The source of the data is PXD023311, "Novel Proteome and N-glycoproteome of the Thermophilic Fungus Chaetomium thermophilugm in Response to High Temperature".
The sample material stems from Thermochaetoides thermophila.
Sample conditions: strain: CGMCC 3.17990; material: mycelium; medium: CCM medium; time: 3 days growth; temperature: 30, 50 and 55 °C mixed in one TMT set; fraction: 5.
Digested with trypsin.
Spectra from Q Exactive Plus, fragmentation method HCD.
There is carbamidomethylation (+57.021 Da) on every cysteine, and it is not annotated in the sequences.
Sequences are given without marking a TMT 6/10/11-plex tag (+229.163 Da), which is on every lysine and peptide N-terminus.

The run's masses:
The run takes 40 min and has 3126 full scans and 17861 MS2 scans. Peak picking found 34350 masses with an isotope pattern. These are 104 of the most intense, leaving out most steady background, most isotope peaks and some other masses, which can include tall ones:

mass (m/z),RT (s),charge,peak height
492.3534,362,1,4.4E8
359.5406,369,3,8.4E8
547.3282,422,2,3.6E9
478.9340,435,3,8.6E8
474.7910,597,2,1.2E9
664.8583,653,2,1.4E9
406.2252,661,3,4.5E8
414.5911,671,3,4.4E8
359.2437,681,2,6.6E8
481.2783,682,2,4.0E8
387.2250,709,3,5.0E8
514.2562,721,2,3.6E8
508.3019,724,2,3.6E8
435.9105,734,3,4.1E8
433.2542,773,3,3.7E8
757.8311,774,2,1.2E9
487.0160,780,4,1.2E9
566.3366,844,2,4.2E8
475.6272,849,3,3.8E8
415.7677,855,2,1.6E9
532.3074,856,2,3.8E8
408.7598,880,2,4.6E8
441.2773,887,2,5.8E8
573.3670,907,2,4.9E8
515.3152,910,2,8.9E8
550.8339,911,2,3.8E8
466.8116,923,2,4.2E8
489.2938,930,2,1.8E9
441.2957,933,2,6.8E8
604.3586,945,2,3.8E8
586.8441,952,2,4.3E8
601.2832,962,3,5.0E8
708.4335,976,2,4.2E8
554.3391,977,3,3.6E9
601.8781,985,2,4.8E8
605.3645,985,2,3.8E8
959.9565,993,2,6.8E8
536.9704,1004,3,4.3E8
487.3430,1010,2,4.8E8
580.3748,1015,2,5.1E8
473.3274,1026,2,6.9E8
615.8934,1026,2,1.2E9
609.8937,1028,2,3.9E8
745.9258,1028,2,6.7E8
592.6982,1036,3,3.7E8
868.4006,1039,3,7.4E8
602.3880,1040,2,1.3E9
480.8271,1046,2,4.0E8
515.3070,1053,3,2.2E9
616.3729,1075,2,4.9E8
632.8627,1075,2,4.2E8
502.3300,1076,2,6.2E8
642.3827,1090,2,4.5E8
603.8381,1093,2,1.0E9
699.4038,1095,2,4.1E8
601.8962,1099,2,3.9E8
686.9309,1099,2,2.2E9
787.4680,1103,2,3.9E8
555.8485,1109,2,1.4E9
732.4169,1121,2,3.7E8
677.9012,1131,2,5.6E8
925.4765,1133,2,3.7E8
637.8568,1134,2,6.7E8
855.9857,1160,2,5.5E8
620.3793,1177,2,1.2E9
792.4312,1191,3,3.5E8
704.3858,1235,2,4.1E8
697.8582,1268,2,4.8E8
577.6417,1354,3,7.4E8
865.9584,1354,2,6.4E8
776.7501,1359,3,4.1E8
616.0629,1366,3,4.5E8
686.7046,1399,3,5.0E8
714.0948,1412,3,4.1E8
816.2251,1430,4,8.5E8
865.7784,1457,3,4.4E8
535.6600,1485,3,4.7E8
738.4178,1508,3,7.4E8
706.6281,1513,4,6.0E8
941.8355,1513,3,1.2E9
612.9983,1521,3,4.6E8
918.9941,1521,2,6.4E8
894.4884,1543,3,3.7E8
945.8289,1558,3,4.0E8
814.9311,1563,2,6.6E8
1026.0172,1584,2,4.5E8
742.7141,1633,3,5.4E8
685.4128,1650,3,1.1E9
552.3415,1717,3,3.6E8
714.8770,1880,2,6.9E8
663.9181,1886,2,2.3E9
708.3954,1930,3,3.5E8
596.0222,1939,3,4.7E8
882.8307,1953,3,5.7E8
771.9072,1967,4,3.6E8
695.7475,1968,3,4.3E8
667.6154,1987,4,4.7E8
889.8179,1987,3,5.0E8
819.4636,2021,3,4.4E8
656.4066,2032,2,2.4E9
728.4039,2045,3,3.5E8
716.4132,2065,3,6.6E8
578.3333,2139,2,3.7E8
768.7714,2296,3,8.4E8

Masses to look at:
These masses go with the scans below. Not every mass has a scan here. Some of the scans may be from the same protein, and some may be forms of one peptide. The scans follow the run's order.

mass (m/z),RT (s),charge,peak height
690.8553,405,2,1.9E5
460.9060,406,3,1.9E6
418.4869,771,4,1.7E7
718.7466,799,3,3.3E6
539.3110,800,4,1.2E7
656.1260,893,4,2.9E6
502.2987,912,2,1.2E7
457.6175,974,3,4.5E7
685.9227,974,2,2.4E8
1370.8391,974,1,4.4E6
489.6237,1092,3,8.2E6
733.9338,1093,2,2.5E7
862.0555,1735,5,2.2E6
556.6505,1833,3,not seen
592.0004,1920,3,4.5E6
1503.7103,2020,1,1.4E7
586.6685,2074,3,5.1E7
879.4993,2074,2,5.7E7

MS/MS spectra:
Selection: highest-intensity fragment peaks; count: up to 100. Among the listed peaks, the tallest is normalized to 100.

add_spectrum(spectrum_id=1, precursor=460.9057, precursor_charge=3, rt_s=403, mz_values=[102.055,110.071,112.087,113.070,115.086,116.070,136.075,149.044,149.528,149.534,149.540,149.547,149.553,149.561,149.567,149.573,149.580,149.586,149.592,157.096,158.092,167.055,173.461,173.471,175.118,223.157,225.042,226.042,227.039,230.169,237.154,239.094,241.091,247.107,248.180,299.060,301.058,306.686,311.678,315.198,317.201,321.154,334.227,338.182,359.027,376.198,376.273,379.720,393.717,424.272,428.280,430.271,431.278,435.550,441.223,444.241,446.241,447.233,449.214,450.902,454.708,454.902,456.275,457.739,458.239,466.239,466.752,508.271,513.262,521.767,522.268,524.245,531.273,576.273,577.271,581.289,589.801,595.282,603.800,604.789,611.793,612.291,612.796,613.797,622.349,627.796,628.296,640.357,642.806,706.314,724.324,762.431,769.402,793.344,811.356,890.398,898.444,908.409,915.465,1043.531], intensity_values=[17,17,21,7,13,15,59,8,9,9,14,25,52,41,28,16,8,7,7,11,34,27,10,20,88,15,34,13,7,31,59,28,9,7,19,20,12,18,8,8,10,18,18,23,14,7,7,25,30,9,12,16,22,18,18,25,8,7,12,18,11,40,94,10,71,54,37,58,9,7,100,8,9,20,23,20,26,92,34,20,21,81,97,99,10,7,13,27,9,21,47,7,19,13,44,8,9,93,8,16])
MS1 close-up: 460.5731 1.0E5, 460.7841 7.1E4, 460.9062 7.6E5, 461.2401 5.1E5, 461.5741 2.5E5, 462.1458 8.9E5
Fragment annotation:
imm(E) 102.06
imm(R-NH3) 112.09
imm(Y) 136.08
y1-NH3 158.09
y1 175.12
tag ion 230.17
b2 2+ 237.15
b1 317.20
y2-NH3 321.15
y2 338.18
b5 2+ 393.72
y3-NH3 449.21
y7 2+ 454.71
prec-H2O 3+ 454.90
b2-NH3 456.28
b6 2+ 458.24
y3 466.24
b7-H2O 2+ 513.26
b7 2+ 522.27
y8-NH3 2+ 524.25
y4-H2O 577.27
y4 595.28
b8 2+ 603.80
b4-NH3 640.36
y5-H2O 706.31
y5 724.32
b5-NH3 769.40
y6-H2O 793.34
y6 811.36
y7-H2O 890.40
b6-NH3 898.44
y7 908.41
b6 915.47
b7 1043.53
Peptide call: SRPSEEQYR
Confidence: high, 99%
Could also be: -
Source protein: Nonsense-mediated mRNA decay factor (CTHT_0023110, G0S4Q0, Chaetomium thermophilum)

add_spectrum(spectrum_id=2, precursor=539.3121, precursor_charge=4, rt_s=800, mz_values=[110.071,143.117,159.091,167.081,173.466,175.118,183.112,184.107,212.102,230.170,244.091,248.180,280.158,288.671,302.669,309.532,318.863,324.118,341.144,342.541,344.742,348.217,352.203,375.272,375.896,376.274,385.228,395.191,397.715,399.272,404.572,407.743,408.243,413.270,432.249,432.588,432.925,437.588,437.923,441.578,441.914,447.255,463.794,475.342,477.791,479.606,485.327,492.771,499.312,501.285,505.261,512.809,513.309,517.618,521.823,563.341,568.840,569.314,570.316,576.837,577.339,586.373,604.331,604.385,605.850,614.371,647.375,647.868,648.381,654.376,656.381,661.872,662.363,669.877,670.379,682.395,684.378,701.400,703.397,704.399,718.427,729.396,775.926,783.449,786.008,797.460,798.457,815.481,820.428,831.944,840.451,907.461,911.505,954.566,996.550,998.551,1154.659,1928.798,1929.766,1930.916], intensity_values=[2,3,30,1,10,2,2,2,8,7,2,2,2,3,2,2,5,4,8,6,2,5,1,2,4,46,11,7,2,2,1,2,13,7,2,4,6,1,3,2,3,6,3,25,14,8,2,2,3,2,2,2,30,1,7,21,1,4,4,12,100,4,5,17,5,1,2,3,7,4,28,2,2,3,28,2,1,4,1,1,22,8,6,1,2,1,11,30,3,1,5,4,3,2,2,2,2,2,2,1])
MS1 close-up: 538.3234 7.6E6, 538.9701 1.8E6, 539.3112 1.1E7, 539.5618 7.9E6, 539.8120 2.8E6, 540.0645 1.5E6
Fragment annotation:
imm(H) 110.07
imm(W) 159.09
PN-CO internal 184.11
PN internal 212.10
tag ion 230.17
NE internal 244.09
b4 3+ 318.86
PNE internal 341.14
b5 3+ 342.54
b2 2+ 344.74
y1 376.27
b6 3+ 385.23
y5 2+ 408.24
b3 2+ 413.27
b7 3+ 447.26
y2 475.34
b4 2+ 477.79
b8 3+ 479.61
y6-NH3 2+ 492.77
y6 2+ 501.29
b5 2+ 513.31
b9 3+ 517.62
b6 2+ 577.34
y3-H2O 586.37
y3 604.39
b7 2+ 670.38
y4-NH3 701.40
y4 718.43
b9 2+ 775.93
y5-NH3 798.46
y5 815.48
b10 2+ 840.45
b4 954.57
Peptide call: TKHEAQWPNEVK
Confidence: high, 99%
Could also be: -
Source protein: Small ribosomal subunit protein uS5m (CTHT_0005690, G0RY75, Chaetomium thermophilum)

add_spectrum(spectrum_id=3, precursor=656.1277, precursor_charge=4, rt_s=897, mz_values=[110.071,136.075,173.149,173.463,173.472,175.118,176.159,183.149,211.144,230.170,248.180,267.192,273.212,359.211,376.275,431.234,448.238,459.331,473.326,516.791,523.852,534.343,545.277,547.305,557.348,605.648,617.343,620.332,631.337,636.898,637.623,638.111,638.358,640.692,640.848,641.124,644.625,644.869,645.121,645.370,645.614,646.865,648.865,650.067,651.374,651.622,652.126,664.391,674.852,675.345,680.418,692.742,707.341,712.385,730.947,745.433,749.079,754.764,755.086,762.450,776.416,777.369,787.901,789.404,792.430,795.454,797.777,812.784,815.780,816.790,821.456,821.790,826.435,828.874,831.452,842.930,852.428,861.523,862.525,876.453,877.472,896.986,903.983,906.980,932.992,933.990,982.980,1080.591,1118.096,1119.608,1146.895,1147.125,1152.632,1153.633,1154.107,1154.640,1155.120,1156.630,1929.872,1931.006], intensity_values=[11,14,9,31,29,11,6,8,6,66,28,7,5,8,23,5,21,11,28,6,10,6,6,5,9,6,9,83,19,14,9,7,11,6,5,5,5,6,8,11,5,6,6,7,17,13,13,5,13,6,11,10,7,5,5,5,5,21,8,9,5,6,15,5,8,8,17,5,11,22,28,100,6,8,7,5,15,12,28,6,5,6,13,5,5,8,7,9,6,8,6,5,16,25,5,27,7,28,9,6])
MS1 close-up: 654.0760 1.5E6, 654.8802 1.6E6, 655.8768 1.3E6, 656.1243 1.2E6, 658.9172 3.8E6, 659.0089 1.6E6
Fragment annotation:
tag ion 230.17
b1 359.21
y1 376.28
y4 2+ 459.33
y5 2+ 523.85
b3 545.28
b7 2+ 631.34
y7 2+ 636.90
prec-H2O 4+ 651.37
prec-NH3 4+ 651.62
b8 2+ 674.85
y8 2+ 680.42
y12 3+ 692.74
b14 3+ 749.08
y14 3+ 754.76
b10 2+ 787.90
y10 2+ 795.45
b11 2+ 852.43
Peptide call: EGEEKTESPEEALKK isolated at M+1
Confidence: high, 99%
Could also be: -
Source protein: GrpE protein homolog (CTHT_0016060, G0S257, Chaetomium thermophilum)

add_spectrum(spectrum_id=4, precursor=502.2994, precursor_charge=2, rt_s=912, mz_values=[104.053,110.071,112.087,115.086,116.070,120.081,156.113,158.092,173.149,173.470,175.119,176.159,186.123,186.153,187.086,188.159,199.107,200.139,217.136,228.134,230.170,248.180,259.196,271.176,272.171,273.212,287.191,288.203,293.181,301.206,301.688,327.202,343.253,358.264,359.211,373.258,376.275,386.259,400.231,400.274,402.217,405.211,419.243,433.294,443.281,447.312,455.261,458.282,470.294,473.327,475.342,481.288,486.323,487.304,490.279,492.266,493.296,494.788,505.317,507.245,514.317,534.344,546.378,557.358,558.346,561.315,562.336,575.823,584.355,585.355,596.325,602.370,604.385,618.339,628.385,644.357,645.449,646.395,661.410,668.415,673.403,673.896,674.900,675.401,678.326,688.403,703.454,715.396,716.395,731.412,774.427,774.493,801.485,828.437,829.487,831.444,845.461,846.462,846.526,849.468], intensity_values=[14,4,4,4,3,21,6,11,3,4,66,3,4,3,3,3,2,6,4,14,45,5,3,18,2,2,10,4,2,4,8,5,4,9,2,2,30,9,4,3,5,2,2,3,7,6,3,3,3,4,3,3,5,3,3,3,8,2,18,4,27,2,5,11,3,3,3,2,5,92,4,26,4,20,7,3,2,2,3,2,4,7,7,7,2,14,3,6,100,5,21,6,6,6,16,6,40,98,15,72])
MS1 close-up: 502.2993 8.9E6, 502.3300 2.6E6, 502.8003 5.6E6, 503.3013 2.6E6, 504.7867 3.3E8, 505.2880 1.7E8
Fragment annotation:
imm(M) 104.05
imm(R-NH3) 112.09
y1-NH3 158.09
y1 175.12
VGA internal 228.13
tag ion 230.17
a1 259.20
y2-NH3 271.18
b1 287.19
y2 288.20
a2 358.26
b2 386.26
y3-NH3 402.22
y3 419.24
b3 443.28
a4 486.32
y4 490.28
prec-H2O 2+ 493.30
b4 514.32
a5 557.36
y5 561.32
b5 585.36
y6 618.34
a6 688.40
b6 716.40
a7 801.49
b7 829.49
Peptide call: GVGAAMIR
Confidence: high, 99%
Could also be: -
Source protein: Putative mitochondrial oxaloacetate protein (CTHT_0071090, G0SFJ8, Chaetomium thermophilum)

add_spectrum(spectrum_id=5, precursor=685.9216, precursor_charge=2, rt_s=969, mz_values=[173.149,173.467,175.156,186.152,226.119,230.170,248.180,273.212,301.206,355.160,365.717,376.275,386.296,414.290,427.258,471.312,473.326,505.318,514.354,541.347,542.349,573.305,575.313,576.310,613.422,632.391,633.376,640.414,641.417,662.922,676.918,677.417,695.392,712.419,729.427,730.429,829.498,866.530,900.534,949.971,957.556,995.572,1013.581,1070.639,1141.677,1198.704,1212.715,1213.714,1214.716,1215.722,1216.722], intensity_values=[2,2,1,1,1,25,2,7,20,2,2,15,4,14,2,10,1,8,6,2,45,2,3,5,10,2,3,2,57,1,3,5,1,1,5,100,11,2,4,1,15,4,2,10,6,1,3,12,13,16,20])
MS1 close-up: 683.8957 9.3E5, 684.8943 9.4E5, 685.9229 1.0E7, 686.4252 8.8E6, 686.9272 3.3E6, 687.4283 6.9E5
Fragment annotation:
PQ internal 226.12
tag ion 230.17
a1 273.21
b1 301.21
PQE internal 355.16
y4 2+ 365.72
y1 376.28
a2 386.30
b2 414.29
b3 471.31
y2 505.32
a4 514.35
b4 542.35
a5 613.42
y3 633.38
b5 641.42
prec-H2O 2+ 676.92
prec-H2O 2+ isotope 677.42
y4-H2O 712.42
y4 730.43
y5 829.50
b7 866.53
y6 900.53
y7 957.56
b8 995.57
y8 1070.64
Peptide call: ALGAVPQEK
Confidence: high, 99%
Could also be: -
Source protein: GrpE protein homolog (CTHT_0016060, G0S257, Chaetomium thermophilum)

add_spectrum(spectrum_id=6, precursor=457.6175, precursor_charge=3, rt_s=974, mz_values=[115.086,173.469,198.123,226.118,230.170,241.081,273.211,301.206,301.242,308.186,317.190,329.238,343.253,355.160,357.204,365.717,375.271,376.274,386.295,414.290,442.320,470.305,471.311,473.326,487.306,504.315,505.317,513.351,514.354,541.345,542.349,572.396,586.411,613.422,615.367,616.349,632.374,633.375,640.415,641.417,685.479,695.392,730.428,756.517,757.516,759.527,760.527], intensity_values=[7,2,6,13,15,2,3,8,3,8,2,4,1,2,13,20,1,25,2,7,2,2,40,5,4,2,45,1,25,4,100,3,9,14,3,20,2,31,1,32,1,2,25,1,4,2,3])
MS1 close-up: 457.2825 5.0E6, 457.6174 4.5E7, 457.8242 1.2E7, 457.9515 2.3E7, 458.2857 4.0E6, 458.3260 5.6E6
Same neutral mass as scan 5, in a different charge state and at about the same time. Shared peaks include scan 5's b3, b4, b5, y1, y2, y3, y4 and y4 2+.
Fragment annotation:
PQ-CO internal 198.12
PQ internal 226.12
tag ion 230.17
a1 273.21
b1 301.21
y3-H2O 2+ 308.19
y3 2+ 317.19
PQE internal 355.16
y4-NH3 2+ 357.20
y4 2+ 365.72
y1 376.27
a2 386.30
b2 414.29
b3 471.31
y2-H2O 487.31
y2 505.32
a4 514.35
b4 542.35
a5 613.42
y3-H2O 615.37
y3-NH3 616.35
y3 633.38
b5 641.42
y4 730.43
Peptide call: ALGAVPQEK
Confidence: high, 99%
Could also be: -
Source protein: GrpE protein homolog (CTHT_0016060, G0S257, Chaetomium thermophilum)

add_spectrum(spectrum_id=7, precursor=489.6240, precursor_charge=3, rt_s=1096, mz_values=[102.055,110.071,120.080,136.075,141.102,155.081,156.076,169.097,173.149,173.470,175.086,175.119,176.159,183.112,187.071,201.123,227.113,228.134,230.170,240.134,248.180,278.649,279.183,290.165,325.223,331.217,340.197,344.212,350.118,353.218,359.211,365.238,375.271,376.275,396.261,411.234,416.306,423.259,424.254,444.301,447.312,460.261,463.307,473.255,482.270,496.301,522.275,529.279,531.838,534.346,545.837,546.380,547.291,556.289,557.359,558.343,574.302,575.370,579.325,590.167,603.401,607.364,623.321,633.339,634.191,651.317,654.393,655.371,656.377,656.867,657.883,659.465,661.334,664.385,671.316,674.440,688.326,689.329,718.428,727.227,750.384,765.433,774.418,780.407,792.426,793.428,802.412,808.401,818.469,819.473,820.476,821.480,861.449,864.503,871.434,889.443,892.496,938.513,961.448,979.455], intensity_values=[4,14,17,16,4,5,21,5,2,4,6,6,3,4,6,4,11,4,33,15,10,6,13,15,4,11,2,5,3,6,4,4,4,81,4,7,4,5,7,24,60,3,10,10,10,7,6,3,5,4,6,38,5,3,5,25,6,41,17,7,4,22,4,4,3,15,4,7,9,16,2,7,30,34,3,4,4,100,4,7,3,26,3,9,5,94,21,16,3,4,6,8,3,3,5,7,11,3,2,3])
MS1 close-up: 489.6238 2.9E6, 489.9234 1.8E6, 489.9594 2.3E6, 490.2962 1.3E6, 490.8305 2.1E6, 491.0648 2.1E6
Fragment annotation:
imm(E) 102.06
imm(Y) 136.08
tag ion 230.17
b1 331.22
y1 376.28
a2 416.31
b2 444.30
y2 447.31
y3-H2O 557.36
y3-NH3 558.34
y3 575.37
b3 607.36
b4 664.39
y4 674.44
a5 765.43
b5 793.43
a6 864.50
b6 892.50
Peptide call: TIYGEVQAK
Confidence: high, 99%
Could also be: -
Source protein: Small ribosomal subunit protein uS5m (CTHT_0005690, G0RY75, Chaetomium thermophilum)

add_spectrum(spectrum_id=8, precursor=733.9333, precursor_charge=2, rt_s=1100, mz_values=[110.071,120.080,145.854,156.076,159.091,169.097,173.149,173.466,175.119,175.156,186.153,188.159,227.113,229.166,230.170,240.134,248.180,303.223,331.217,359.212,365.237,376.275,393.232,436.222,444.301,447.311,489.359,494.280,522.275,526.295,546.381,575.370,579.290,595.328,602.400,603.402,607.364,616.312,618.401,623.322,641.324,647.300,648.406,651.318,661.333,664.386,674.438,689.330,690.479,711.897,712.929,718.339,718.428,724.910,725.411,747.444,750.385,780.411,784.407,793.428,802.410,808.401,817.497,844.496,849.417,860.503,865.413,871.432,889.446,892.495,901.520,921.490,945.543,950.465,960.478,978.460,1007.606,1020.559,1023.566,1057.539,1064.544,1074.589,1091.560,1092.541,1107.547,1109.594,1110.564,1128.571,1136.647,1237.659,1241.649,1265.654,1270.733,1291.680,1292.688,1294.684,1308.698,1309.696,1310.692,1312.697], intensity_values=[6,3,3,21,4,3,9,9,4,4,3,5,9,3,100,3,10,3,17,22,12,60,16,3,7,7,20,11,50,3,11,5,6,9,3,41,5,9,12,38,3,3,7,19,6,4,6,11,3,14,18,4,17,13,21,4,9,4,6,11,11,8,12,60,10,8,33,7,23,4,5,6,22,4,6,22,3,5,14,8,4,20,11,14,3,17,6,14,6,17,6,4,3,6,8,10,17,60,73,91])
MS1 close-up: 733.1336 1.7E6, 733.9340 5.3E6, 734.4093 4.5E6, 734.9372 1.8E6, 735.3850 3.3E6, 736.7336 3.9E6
The same neutral mass as scan 7, at another charge and at about the same time. Recurring here: that scan's b3, b4, b5, b6, y1, y2, y3 and y4.
Fragment annotation:
tag ion 230.17
a1 303.22
b1 331.22
y1 376.28
b2 444.30
y2 447.31
y3 575.37
b3 607.36
b4 664.39
y4 674.44
b5 793.43
y6 860.50
b6 892.50
b7 1020.56
y7 1023.57
y8 1136.65
Peptide call: TIYGEVQAK
Confidence: fairly high, 90%
Could also be: -
Source protein: Small ribosomal subunit protein uS5m (CTHT_0005690, G0RY75, Chaetomium thermophilum)
Likely also present: YETPEELK (2+), giving y2 489.36, b2 522.28, y3 618.40, b3 623.32, y4 747.44, y5 844.50, b5 849.42, y6 945.54, b6 978.46, y7 1074.59

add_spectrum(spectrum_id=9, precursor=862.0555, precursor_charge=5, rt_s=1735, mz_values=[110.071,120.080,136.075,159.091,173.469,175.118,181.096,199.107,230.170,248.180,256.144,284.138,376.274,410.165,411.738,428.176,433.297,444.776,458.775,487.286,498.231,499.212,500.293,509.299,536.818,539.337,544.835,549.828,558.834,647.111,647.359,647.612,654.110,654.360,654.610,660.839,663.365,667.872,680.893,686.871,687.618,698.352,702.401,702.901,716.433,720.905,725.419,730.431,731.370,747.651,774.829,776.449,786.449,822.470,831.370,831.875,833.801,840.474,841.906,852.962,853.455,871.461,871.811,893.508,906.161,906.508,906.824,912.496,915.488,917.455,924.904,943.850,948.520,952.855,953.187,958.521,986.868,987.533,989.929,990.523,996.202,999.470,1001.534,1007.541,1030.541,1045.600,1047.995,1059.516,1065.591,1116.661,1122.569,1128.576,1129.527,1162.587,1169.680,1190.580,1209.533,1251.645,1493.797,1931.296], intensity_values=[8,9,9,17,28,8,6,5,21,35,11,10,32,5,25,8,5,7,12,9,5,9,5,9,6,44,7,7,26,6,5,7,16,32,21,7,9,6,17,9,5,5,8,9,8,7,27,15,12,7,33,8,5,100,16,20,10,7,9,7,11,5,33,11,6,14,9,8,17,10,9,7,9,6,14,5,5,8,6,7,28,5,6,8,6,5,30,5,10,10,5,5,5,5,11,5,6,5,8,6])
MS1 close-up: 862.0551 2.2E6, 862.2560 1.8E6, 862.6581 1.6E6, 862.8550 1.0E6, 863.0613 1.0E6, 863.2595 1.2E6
Fragment annotation: nothing assigned
Peptide call: no confident match

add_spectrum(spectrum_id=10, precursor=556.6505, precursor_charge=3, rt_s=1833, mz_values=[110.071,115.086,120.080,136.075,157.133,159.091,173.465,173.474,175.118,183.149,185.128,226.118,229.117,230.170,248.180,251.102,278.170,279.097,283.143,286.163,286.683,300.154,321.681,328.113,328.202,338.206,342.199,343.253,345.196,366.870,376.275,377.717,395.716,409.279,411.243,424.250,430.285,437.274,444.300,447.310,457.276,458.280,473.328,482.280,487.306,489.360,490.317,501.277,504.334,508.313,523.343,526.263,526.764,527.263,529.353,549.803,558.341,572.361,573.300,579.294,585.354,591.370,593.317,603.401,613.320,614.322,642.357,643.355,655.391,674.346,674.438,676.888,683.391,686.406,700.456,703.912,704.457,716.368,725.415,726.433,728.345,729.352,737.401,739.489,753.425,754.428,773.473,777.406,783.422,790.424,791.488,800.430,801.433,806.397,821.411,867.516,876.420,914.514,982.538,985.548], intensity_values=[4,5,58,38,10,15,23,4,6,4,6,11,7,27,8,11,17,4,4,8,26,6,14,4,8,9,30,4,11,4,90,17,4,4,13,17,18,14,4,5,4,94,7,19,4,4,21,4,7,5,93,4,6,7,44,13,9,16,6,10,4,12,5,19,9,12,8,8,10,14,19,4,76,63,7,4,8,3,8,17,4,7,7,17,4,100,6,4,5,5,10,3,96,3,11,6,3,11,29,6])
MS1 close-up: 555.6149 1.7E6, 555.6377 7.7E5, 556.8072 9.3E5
Fragment annotation:
imm(F) 120.08
imm(Y) 136.08
AI-CO internal 157.13
AI internal 185.13
PQ internal 226.12
ID internal 229.12
tag ion 230.17
DY-CO internal 251.10
DY internal 279.10
AID internal 300.15
b1 345.20
y1 376.28
a2 430.29
b2 458.28
y2 523.34
a4 655.39
b4 683.39
y3 686.41
a5 726.43
b5-NH3 737.40
b5 754.43
y4-H2O 783.42
y4 801.43
b6 867.52
y5 914.51
b7 982.54
y6 985.55
Peptide call: DLPQAIDYFK
Confidence: high, 99%
Could also be: -
Source protein: Ubiquitin-protein ligase-like protein (CTHT_0054870, G0SBU9, Chaetomium thermophilum)

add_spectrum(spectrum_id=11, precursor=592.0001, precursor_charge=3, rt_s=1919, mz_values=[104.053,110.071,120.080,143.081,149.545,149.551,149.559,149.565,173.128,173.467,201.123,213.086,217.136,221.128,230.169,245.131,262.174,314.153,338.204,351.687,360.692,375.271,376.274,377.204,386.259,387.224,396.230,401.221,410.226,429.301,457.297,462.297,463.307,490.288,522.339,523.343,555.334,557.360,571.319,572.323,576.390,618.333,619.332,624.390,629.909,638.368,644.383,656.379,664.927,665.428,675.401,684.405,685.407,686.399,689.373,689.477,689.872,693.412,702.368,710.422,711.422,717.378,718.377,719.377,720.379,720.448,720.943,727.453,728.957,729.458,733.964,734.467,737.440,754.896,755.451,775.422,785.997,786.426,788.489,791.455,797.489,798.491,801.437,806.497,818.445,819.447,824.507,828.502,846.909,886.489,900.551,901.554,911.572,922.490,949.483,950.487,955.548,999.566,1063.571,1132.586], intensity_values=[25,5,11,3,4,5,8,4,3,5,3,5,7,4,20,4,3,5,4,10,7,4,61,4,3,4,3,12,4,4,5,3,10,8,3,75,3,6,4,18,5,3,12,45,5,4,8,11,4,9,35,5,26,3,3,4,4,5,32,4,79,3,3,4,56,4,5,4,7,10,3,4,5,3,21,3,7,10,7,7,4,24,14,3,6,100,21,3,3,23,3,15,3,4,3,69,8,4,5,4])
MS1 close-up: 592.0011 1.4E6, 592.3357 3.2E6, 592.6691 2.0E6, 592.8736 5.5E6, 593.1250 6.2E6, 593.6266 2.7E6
Fragment annotation:
imm(M) 104.05
imm(F) 120.08
TV-CO internal 173.13
TV internal 201.12
ML-CO internal 217.14
tag ion 230.17
ML internal 245.13
y2 2+ 262.17
y1 376.27
b1 377.20
a2 462.30
b2 490.29
y2 523.34
b3-CH4SO 555.33
b3 619.33
y3 624.39
b4-CH4SO 656.38
y4-H2O 693.41
b4-H2O 702.37
y4 711.42
b4 720.38
b5-CH4SO 755.45
a5 791.46
b5-H2O 801.44
y5-H2O 806.50
b5 819.45
y5 824.51
b6-CH4SO 886.49
a6 922.49
b6 950.49
y6 955.55
b7-CH4SO 999.57
b7 1063.57
b8-H2O 1132.59
Peptide call: M[Oxidation]IETVMLSTFK
Confidence: high, 99%
Could also be: -
Source protein: GrpE protein homolog (CTHT_0016060, G0S257, Chaetomium thermophilum)
Likely also present: NIDLLLQAKPDILSK (4+), giving b2 457.30, y2 463.31, b3 572.32, y3 576.39, b4 685.41, y4 689.48, b5 798.49, y6 901.55, b6 911.57

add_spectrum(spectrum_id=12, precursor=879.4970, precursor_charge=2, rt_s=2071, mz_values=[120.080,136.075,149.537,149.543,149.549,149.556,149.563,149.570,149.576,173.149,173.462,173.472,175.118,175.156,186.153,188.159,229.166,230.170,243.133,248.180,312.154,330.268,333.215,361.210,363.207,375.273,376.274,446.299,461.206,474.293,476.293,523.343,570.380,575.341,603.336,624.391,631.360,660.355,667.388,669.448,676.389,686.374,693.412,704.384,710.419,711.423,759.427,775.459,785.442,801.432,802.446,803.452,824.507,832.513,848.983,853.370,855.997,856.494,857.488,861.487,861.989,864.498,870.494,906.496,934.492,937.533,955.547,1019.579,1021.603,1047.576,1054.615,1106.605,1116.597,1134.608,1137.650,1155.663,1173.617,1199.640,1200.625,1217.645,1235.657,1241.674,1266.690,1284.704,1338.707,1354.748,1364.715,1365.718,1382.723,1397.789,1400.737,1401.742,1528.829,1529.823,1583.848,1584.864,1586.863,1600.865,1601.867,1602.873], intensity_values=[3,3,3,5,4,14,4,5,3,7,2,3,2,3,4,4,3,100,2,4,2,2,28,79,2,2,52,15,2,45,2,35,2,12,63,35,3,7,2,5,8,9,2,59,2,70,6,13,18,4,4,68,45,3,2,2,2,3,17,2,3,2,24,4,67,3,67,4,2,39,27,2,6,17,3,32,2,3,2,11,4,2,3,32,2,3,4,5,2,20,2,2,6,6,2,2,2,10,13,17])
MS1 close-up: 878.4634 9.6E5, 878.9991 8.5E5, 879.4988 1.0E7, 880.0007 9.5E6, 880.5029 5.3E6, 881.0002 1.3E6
Compared with scan 11, the neutral mass is about 16.00 Da lighter. The peaks in common include that scan's y1, y2, y3, y4, y5 and y6. Moved by the same mass: that scan's b1 to 361.21, b2 to 474.29, b3 to 603.34, b4 to 704.38, b5 to 803.45.
Fragment annotation:
imm(F) 120.08
tag ion 230.17
IE internal 243.13
a1 333.22
b1 361.21
y1 376.27
a2 446.30
ETVM internal 461.21
b2 474.29
y2 523.34
a3 575.34
b3 603.34
y3 624.39
a4 676.39
b4-H2O 686.37
y4-H2O 693.41
b4 704.38
y4 711.42
a5 775.46
b5-H2O 785.44
b5 803.45
y5 824.51
prec-H2O 2+ 870.49
a6 906.50
b6 934.49
y6-H2O 937.53
y6 955.55
a7 1019.58
b7 1047.58
y7 1054.62
b8-H2O 1116.60
b8 1134.61
y8-H2O 1137.65
y8 1155.66
b9-H2O 1217.65
b9 1235.66
y9-H2O 1266.69
y9 1284.70
b10-H2O 1364.72
b10-H2O isotope 1365.72
b10 1382.72
y10 1397.79
Peptide call: MIETVMLSTFK
Confidence: high, 99%
Could also be: -
Source protein: GrpE protein homolog (CTHT_0016060, G0S257, Chaetomium thermophilum)

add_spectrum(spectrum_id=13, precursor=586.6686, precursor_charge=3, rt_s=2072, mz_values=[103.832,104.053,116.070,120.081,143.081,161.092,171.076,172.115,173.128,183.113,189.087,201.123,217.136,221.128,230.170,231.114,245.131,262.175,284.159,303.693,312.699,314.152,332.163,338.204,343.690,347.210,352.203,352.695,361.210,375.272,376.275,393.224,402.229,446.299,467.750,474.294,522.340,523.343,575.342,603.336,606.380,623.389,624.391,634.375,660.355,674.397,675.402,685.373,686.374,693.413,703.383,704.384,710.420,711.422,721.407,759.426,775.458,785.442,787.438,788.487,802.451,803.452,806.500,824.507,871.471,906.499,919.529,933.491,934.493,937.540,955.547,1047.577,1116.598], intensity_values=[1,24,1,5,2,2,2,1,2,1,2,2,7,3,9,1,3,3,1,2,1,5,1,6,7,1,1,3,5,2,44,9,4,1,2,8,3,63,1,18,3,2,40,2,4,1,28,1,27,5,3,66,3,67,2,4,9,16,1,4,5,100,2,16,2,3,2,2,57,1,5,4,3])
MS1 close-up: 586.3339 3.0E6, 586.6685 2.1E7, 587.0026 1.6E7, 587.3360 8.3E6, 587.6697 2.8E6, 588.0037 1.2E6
The same neutral mass as scan 12, at another charge and at about the same time. Shared peaks include scan 12's b6, b7, y1, y2, y3, y4, y5 and y6.
Fragment annotation:
imm(M) 104.05
imm(F) 120.08
ST-CO internal 161.09
ST-H2O internal 171.08
TV-CO internal 173.13
TV-H2O internal 183.11
ST internal 189.09
TV internal 201.12
ML-CO internal 217.14
tag ion 230.17
VM internal 231.11
ML internal 245.13
y2 2+ 262.18
y3-H2O 2+ 303.69
y3 2+ 312.70
TVM-H2O internal 314.15
TVM internal 332.16
y4-H2O 2+ 347.21
b1 361.21
y1 376.28
a2 446.30
b2 474.29
y2 523.34
a3 575.34
b3 603.34
y3-H2O 606.38
y3 624.39
b4-H2O 686.37
y4-H2O 693.41
b4 704.38
y4 711.42
a5 775.46
b5-H2O 785.44
b5 803.45
y5-H2O 806.50
y5 824.51
a6 906.50
b6 934.49
y6-H2O 937.54
y6 955.55
b7 1047.58
b8-H2O 1116.60
Peptide call: MIETVMLSTFK
Confidence: high, 99%
Could also be: -
Source protein: GrpE protein homolog (CTHT_0016060, G0S257, Chaetomium thermophilum)

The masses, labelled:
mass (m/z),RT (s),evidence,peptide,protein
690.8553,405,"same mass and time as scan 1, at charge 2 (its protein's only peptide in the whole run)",SRPSEEQYR,Nonsense-mediated mRNA decay factor (G0S4Q0) (rests on one peptide)
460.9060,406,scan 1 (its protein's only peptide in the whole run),SRPSEEQYR,Nonsense-mediated mRNA decay factor (G0S4Q0) (rests on one peptide)
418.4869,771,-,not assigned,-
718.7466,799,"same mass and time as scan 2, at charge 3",TKHEAQWPNEVK,Small ribosomal subunit protein uS5m (G0RY75)
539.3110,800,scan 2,TKHEAQWPNEVK,Small ribosomal subunit protein uS5m (G0RY75)
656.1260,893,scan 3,EGEEKTESPEEALKK isolated at M+1,GrpE protein homolog (G0S257)
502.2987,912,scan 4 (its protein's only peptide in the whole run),GVGAAMIR,Putative mitochondrial oxaloacetate protein (G0SFJ8) (rests on one peptide)
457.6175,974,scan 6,ALGAVPQEK,GrpE protein homolog (G0S257)
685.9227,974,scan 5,ALGAVPQEK,GrpE protein homolog (G0S257)
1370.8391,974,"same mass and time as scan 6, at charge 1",ALGAVPQEK,GrpE protein homolog (G0S257)
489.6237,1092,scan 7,TIYGEVQAK,Small ribosomal subunit protein uS5m (G0RY75)
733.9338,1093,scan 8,TIYGEVQAK,Small ribosomal subunit protein uS5m (G0RY75)
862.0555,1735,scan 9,not assigned,-
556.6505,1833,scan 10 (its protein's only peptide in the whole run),DLPQAIDYFK,Ubiquitin-protein ligase-like protein (G0SBU9) (rests on one peptide)
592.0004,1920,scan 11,M[Oxidation]IETVMLSTFK,GrpE protein homolog (G0S257)
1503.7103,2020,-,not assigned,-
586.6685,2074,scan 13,MIETVMLSTFK,GrpE protein homolog (G0S257)
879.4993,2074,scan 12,MIETVMLSTFK,GrpE protein homolog (G0S257)

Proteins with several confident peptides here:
- Scans 2, 7 and 8: 2 peptides of Small ribosomal subunit protein uS5m (CTHT_0005690, G0RY75, Chaetomium thermophilum). These scans cover residues 212-223 and 396-404 of its 490 residues.
- Scans 3, 5, 6, 11, 12 and 13: 3 peptides of GrpE protein homolog (CTHT_0016060, G0S257, Chaetomium thermophilum). These scans cover residues 87-101, 160-168 and 191-201 of its 262 residues.